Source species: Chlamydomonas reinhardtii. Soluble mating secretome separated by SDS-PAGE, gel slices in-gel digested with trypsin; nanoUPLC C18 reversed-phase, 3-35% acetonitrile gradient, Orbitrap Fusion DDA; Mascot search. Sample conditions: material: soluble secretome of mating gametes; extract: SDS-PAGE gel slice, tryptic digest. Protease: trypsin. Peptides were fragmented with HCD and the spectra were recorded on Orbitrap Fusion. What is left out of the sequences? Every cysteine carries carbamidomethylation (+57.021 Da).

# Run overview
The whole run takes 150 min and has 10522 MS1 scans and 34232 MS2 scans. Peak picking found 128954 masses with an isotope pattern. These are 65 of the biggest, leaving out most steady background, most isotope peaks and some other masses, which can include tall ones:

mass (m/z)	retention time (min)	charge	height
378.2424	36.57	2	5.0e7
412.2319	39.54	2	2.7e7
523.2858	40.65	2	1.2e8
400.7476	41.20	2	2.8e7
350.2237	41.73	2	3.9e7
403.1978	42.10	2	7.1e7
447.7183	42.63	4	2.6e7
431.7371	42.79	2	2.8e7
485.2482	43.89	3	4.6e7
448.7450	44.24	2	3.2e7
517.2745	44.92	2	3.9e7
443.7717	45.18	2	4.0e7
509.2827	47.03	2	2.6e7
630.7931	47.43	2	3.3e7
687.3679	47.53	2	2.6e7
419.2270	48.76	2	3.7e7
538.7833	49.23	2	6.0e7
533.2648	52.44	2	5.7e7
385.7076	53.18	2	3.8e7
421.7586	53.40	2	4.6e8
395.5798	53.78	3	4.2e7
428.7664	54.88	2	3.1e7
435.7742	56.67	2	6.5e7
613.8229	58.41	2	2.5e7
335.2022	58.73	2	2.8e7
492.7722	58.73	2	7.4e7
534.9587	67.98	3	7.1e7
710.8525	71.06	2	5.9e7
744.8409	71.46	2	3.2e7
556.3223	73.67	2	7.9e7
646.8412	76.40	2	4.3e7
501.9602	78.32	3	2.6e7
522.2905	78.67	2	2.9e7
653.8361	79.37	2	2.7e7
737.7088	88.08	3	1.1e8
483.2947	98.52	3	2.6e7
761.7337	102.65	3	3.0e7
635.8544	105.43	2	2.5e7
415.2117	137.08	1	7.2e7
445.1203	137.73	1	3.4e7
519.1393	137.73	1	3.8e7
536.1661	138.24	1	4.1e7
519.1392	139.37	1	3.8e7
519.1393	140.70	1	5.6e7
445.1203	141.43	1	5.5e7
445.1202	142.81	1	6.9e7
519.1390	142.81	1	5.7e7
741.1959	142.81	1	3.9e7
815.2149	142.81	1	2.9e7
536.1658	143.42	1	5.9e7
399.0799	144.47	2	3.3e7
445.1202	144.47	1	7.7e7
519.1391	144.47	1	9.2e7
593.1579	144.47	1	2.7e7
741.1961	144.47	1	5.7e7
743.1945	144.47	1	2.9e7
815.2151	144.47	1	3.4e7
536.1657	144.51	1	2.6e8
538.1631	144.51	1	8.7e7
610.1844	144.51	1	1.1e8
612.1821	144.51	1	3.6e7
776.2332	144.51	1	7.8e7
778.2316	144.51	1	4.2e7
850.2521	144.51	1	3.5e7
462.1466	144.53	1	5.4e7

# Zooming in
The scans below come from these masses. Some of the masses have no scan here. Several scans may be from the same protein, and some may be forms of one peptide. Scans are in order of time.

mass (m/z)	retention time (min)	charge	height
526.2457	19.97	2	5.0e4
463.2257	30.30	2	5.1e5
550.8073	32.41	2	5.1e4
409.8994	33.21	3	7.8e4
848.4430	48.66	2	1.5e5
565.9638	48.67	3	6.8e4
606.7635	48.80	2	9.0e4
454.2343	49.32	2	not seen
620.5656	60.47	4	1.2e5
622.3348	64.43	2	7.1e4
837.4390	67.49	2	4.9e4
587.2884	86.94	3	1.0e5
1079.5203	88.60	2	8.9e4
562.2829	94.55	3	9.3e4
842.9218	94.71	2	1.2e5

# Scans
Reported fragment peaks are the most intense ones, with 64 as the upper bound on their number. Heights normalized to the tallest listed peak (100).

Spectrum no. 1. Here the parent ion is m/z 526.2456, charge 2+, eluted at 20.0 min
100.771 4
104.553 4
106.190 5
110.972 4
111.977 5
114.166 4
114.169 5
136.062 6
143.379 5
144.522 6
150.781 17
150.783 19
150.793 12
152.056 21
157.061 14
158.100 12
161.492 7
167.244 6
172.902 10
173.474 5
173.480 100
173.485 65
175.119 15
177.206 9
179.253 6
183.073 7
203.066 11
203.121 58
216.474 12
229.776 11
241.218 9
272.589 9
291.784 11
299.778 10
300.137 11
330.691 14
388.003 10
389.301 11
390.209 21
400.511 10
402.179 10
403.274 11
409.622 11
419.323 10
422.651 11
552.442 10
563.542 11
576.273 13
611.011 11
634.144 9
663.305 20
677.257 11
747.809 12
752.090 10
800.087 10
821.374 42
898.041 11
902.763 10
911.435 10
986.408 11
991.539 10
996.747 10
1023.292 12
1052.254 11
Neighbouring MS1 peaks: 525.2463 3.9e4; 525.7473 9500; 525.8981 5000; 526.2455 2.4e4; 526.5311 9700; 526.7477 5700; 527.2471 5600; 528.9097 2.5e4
Annotation:
  175.119 y(1)
  390.209 y(4)
  576.273 y(6)
  663.305 y(7)
  821.374 y(9)
  300.137 b(3)-H2O
  203.121 a(2)
Matches: {"MVSASADGSAR": 0.99}
Source protein: Dynein assembly factor with WD repeat domains 1 (DAW1, Q3Y8L7)

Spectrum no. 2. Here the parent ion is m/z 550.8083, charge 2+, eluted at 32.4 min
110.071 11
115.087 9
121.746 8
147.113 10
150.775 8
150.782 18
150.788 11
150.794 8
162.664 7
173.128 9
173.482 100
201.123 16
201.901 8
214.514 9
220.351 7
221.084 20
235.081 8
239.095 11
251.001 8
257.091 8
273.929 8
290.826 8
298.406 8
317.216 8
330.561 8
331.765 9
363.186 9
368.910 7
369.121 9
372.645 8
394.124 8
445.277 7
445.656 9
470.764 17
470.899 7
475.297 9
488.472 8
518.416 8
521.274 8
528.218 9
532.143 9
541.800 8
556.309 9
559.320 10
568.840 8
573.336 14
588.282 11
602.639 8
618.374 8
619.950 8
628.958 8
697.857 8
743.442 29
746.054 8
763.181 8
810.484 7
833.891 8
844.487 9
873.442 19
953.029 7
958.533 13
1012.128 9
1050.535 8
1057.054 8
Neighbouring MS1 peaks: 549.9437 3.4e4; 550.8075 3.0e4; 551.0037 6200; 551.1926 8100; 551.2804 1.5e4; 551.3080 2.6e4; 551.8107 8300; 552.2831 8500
Annotation:
  147.113 y(1)
  445.277 y(4)
  573.336 y(5)
  743.442 y(7)
  844.487 y(8)
  958.533 y(9)
  556.309 y(5)-NH3
  470.764 y(9)-H2O^2
  115.087 a(2)
  541.800 precursor-H2O^2
Matches: {"AANTGLQAQVK": 0.99}
Source protein: Uncharacterized protein (CHLRE_06g278255v5, A0A2K3DPC8)

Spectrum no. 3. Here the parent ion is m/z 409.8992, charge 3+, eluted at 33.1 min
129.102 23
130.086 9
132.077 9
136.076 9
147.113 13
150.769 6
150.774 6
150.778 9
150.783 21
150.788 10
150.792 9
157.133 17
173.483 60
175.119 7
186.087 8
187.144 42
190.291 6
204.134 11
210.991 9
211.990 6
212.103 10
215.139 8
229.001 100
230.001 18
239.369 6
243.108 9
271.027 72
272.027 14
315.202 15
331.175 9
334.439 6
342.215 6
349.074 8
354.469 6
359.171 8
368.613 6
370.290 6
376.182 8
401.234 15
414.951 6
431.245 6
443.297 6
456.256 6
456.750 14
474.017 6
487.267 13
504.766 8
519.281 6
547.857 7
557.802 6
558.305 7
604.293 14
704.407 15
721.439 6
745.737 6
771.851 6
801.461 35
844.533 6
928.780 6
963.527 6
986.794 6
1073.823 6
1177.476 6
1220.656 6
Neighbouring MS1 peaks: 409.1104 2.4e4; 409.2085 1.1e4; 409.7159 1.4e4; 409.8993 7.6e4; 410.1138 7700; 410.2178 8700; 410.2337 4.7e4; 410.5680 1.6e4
Annotation:
  147.113 y(1)
  315.202 y(3)
  443.297 y(4)
  704.407 y(7)
  801.461 y(8)
  401.234 y(8)^2
  557.802 y(11)^2
  129.102 y(1)-H2O
  130.086 y(1)-NH3
  456.750 y(9)-NH3^2
  157.133 a(2)
  558.305 y(11)^2 M+1
Matches: {"LANQPGGFKPAK": 0.99}
Source protein: phenylalanine--tRNA ligase (CHLRE_09g389430v5, A8J168)

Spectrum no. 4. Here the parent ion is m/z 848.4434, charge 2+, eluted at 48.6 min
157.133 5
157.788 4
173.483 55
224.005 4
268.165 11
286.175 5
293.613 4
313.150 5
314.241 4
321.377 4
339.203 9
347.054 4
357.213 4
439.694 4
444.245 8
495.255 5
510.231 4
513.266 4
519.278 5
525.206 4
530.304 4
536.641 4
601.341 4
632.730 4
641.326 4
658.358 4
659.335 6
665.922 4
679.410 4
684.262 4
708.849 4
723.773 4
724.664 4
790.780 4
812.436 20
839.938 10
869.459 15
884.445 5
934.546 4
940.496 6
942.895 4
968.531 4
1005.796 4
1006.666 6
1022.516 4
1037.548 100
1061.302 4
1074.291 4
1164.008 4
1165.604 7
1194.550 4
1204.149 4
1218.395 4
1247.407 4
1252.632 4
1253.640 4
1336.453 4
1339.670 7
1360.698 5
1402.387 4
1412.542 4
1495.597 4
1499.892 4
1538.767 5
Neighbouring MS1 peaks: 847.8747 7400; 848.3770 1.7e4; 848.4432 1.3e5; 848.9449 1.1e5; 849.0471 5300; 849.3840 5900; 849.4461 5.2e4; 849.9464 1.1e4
Annotation:
  530.304 y(6)
  601.341 y(7)
  658.358 y(8)
  812.436 y(10)
  869.459 y(11)
  940.496 y(12)
  1037.548 y(13)
  519.278 y(13)^2
  1165.604 y(14)
  1252.632 y(15)
  1339.670 y(16)
  286.175 b(3)
  357.213 b(4)
  444.245 b(5)
  659.335 b(7)
  884.445 b(10)
  268.165 b(3)-H2O
  339.203 b(4)-H2O
  513.266 b(6)-H2O
  641.326 b(7)-H2O
  157.133 a(2)
  313.150 SQP internal
  1253.640 y(15) M+1
Matches: {"ALTASSQPAGPGGAGGGLAR": 0.99}
Source protein: Dynein assembly factor with WD repeat domains 1 (DAW1, Q3Y8L7)

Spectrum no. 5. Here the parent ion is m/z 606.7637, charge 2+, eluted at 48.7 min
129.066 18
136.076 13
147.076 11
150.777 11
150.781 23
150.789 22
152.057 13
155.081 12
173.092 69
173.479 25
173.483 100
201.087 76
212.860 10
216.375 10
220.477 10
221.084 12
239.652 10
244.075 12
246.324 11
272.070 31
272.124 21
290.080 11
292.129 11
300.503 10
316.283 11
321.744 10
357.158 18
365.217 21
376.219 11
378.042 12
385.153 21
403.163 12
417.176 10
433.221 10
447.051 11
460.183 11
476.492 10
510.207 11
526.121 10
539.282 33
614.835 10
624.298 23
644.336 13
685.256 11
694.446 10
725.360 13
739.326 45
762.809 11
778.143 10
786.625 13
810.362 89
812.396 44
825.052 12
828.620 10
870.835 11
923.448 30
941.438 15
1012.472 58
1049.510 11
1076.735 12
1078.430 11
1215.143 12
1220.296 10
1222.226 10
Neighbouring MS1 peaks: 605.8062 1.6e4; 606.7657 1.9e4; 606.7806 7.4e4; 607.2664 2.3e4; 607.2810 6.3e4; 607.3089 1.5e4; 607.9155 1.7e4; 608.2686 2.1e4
Annotation:
  365.217 y(3)
  624.298 y(6)
  739.326 y(7)
  810.362 y(8)
  923.448 y(9)
  290.080 b(2)
  403.163 b(3)
  272.070 b(2)-H2O
  385.153 b(3)-H2O
  460.183 CIAD internal
Matches: {"ECIADSGDFAK": 0.99}
Source protein: phenylalanine--tRNA ligase (CHLRE_09g389430v5, A8J168)
Likely co-fragmented peptide: AEAESWYQTK [z=2] - b(2) 201.087, b(3) 272.124, y(3) 376.219, y(4) 539.282, y(5) 725.360, y(6) 812.396, y(7) 941.438, y(8) 1012.472

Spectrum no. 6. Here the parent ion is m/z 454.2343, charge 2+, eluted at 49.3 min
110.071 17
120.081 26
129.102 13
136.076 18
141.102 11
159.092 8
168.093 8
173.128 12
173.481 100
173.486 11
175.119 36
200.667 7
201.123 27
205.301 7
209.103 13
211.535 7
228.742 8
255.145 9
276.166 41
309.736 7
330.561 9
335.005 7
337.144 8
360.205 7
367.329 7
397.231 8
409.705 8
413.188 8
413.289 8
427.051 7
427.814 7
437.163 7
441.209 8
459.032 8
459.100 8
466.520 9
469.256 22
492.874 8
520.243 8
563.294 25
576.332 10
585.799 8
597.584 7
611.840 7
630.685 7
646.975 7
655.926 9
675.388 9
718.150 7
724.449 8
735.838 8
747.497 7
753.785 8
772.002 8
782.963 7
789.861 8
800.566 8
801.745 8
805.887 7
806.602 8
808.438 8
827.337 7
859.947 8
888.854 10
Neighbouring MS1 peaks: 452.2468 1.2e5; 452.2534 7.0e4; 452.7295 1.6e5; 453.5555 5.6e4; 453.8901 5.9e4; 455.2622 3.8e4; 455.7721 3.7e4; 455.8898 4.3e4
Annotation: nothing assigned
Matches: no reliable match

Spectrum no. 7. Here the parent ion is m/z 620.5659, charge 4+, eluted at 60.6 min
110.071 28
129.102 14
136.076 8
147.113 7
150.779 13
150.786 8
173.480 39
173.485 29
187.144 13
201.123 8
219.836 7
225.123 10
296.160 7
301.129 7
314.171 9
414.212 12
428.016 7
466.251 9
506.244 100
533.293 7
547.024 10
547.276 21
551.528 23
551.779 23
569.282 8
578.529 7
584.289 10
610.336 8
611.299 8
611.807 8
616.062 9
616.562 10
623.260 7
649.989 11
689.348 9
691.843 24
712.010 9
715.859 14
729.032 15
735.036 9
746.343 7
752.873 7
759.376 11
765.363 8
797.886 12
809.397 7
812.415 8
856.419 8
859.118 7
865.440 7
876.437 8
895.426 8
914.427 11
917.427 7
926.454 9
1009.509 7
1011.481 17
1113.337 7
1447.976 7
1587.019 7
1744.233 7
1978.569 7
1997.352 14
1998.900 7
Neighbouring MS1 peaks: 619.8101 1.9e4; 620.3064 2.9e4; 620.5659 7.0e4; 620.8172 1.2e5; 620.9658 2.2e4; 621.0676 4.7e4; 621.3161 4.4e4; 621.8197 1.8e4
Annotation:
  147.113 y(1)
  533.293 y(5)
  856.419 y(8)
  797.886 y(14)^2
  584.289 y(16)^3
  926.454 y(17)^2
  689.348 y(19)^3
  735.036 y(20)^3
  551.528 y(20)^4
  414.212 b(3)
  812.415 b(14)^2
  129.102 y(1)-H2O
  610.336 b(5)-H2O
  616.062 precursor-H2O^4
  110.071 imm(H)
  136.076 imm(Y)
  551.779 y(20)^4 M+1
Matches: {"LYHTLTGVCQHTLVGHEGEISK": 0.90}
Source protein: Dynein assembly factor with WD repeat domains 1 (DAW1, Q3Y8L7)

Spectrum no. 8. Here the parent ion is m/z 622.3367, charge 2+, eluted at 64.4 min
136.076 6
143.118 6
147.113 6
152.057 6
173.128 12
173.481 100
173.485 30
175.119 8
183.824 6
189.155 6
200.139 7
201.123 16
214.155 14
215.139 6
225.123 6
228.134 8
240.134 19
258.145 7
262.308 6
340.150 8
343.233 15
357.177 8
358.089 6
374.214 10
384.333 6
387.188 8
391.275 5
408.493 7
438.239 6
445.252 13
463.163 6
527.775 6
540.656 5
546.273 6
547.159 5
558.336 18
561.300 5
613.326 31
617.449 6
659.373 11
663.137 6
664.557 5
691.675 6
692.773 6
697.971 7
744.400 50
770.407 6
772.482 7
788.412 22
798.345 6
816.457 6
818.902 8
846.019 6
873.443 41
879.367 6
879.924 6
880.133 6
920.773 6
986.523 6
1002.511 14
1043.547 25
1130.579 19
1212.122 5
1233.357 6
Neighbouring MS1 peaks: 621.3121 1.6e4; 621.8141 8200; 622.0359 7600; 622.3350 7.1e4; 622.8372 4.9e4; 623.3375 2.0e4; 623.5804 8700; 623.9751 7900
Annotation:
  175.119 y(1)
  374.214 y(3)
  445.252 y(4)
  558.336 y(5)
  744.400 y(7)
  873.443 y(8)
  986.523 y(9)
  1043.547 y(10)
  1130.579 y(11)
  201.123 b(2)
  258.145 b(3)
  240.134 b(3)-H2O
  173.128 a(2)
  613.326 precursor-H2O^2
  357.177 GLEG internal
  387.188 SGLE internal
Matches: {"ISGLEGELAAQR": 0.99}
Source protein: Uncharacterized protein (CHLRE_06g278255v5, A0A2K3DPC8)

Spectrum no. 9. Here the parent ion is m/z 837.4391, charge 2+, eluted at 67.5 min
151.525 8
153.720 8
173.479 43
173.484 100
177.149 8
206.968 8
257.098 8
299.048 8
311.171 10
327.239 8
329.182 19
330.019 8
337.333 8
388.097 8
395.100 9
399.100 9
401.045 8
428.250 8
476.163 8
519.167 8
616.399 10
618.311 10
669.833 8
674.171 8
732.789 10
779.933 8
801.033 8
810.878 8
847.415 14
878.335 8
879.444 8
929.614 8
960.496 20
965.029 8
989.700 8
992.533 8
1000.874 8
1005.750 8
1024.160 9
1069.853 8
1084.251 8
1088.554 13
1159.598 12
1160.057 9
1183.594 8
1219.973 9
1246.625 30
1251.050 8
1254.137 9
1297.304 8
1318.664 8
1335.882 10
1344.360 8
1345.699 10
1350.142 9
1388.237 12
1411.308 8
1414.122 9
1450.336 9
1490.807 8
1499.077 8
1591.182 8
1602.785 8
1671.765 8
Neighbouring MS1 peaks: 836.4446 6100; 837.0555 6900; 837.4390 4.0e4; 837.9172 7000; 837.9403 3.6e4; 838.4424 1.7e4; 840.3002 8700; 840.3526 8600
Annotation:
  618.311 y(6)
  847.415 y(8)
  960.496 y(9)
  1088.554 y(10)
  1159.598 y(11)
  1246.625 y(12)
  1345.699 y(13)
  329.182 b(3)
  428.250 b(4)
  311.171 b(3)-H2O
Matches: {"LSQVSAQLTQAEEAAK": 0.90}
Source protein: Uncharacterized protein (CHLRE_06g278255v5, A0A2K3DPC8)

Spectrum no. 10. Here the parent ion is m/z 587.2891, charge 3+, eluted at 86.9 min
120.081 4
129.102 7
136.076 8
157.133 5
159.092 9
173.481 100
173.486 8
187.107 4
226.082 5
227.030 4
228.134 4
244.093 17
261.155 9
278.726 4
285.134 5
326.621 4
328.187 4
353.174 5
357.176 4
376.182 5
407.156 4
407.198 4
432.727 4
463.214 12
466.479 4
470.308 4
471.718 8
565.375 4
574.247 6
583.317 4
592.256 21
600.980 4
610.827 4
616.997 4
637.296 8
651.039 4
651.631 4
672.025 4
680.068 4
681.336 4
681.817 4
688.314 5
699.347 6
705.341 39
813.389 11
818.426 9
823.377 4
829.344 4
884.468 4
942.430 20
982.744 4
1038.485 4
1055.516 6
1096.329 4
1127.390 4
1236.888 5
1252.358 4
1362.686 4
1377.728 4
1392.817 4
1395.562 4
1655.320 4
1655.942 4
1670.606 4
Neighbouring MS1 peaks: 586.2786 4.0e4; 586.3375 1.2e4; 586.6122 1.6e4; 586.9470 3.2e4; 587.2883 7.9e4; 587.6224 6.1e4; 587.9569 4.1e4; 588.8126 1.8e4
Annotation:
  261.155 y(2)
  376.182 y(3)
  463.214 y(4)
  592.256 y(5)
  705.341 y(6)
  353.174 y(6)^2
  818.426 y(7)
  285.134 b(2)
  699.347 b(6)
  813.389 b(7)
  407.198 b(7)^2
  942.430 b(8)
  471.718 b(8)^2
  1055.516 b(9)
  129.102 y(1)-H2O
  574.247 y(5)-H2O
  688.314 y(6)-NH3
  681.336 b(6)-H2O
  1038.485 b(9)-NH3
  357.176 LNE internal
  120.081 imm(F)
Matches: {"FHTEALNELLESDNK": 0.99}
Source protein: Eukaryotic release factor 1 (CHLRE_13g587050v5, Q8VZZ5)

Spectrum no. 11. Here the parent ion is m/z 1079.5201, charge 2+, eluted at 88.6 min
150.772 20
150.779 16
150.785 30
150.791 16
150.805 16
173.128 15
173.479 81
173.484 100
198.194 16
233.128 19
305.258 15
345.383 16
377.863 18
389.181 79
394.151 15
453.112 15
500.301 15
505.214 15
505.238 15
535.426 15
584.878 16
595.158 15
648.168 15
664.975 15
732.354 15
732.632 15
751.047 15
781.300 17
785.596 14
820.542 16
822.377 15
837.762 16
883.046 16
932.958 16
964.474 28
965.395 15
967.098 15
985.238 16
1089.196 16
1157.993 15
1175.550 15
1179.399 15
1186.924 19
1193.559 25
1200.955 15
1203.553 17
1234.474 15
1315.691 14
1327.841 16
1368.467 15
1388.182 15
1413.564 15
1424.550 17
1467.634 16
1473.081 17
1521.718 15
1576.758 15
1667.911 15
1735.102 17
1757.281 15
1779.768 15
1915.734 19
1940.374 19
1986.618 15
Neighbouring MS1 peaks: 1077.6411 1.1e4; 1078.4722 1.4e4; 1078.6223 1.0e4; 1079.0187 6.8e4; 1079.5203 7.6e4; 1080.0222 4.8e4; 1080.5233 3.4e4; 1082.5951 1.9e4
Annotation: nothing assigned
Matches: no confident match

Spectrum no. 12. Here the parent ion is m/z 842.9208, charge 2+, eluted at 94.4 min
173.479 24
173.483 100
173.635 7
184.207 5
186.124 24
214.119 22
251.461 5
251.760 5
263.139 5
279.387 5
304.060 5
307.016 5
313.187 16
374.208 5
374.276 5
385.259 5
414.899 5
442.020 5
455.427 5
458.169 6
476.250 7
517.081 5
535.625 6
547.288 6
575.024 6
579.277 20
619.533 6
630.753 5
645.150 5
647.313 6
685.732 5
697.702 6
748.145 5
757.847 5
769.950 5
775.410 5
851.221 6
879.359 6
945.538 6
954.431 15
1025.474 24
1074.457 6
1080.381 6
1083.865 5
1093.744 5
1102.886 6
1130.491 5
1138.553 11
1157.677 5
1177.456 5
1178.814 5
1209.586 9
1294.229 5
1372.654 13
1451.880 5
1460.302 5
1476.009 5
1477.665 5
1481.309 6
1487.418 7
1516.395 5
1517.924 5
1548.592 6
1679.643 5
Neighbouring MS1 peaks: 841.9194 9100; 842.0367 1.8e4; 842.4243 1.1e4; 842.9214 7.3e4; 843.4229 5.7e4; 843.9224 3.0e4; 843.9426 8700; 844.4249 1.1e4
Annotation:
  579.277 y(5)
  954.431 y(8)
  1025.474 y(9)
  1138.553 y(10)
  1209.586 y(11)
  1372.654 y(12)
  214.119 b(2)
  313.187 b(3)
  476.250 b(4)
  547.288 b(5)
  186.124 a(2)
Matches: {"NVVYAIAFNNPYGDK": 0.99}
Source protein: Dynein assembly factor with WD repeat domains 1 (DAW1, Q3Y8L7)

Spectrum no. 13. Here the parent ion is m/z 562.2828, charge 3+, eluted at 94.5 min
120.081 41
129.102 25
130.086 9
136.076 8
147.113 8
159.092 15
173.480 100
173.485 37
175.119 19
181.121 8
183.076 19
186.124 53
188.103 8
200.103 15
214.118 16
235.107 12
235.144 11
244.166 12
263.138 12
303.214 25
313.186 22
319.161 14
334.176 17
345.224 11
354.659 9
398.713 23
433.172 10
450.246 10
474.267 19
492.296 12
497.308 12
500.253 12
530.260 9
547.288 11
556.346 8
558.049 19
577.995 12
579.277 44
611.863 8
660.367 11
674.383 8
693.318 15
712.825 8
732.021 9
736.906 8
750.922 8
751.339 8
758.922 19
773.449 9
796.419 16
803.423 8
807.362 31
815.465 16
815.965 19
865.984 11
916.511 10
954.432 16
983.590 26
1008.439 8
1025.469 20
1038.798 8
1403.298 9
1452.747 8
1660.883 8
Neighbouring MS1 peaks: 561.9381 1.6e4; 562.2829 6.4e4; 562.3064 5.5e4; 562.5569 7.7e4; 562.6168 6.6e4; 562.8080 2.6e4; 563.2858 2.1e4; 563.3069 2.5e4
Same neutral mass as scan 12, at another charge and at about the same time. The peaks in common include that scan's b(2), b(3), b(5), y(5), y(8) and y(9).
Annotation:
  147.113 y(1)
  319.161 y(3)
  579.277 y(5)
  693.318 y(6)
  807.362 y(7)
  954.432 y(8)
  1025.469 y(9)
  214.118 b(2)
  313.186 b(3)
  547.288 b(5)
  660.367 b(6)
  129.102 y(1)-H2O
  130.086 y(1)-NH3
  1008.439 y(9)-NH3
  530.260 b(5)-NH3
  186.124 a(2)
  334.176 VYA internal
  433.172 PYGD internal
  120.081 imm(F)
  136.076 imm(Y)
Matches: {"NVVYAIAFNNPYGDK": 0.99}
Source protein: Dynein assembly factor with WD repeat domains 1 (DAW1, Q3Y8L7)

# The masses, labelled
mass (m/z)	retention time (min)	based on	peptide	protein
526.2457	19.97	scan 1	MVSASADGSAR	DAW1
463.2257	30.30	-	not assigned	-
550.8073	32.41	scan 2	AANTGLQAQVK	Uncharacterized protein (A0A2K3DPC8)
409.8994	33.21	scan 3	LANQPGGFKPAK	phenylalanine--tRNA ligase (A8J168)
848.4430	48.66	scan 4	ALTASSQPAGPGGAGGGLAR	DAW1
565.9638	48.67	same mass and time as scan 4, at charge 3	ALTASSQPAGPGGAGGGLAR	DAW1
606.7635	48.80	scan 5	ECIADSGDFAK	phenylalanine--tRNA ligase (A8J168)
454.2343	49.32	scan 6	not assigned	-
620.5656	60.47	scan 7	LYHTLTGVCQHTLVGHEGEISK	DAW1
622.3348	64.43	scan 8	ISGLEGELAAQR	Uncharacterized protein (A0A2K3DPC8)
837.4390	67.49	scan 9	LSQVSAQLTQAEEAAK	Uncharacterized protein (A0A2K3DPC8)
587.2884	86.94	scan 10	FHTEALNELLESDNK	Eukaryotic release factor 1 (Q8VZZ5)
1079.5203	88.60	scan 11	not assigned	-
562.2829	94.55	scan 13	NVVYAIAFNNPYGDK	DAW1
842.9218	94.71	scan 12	NVVYAIAFNNPYGDK	DAW1

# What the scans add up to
- Scans 1, 4, 7, 12 and 13: 4 peptides of Dynein assembly factor with WD repeat domains 1 (DAW1, Q3Y8L7). These scans cover residues 137-151, 320-352 and 418-437 of its 446 residues.
- Scans 2, 8 and 9: 3 peptides of Uncharacterized protein (CHLRE_06g278255v5, A0A2K3DPC8). These scans cover residues 581-591, 755-766 and 780-795 of its 1033 residues.
- Scans 3 and 5: 2 peptides of phenylalanine--tRNA ligase (CHLRE_09g389430v5, A8J168). These scans cover residues 16-26 and 340-351 of its 499 residues.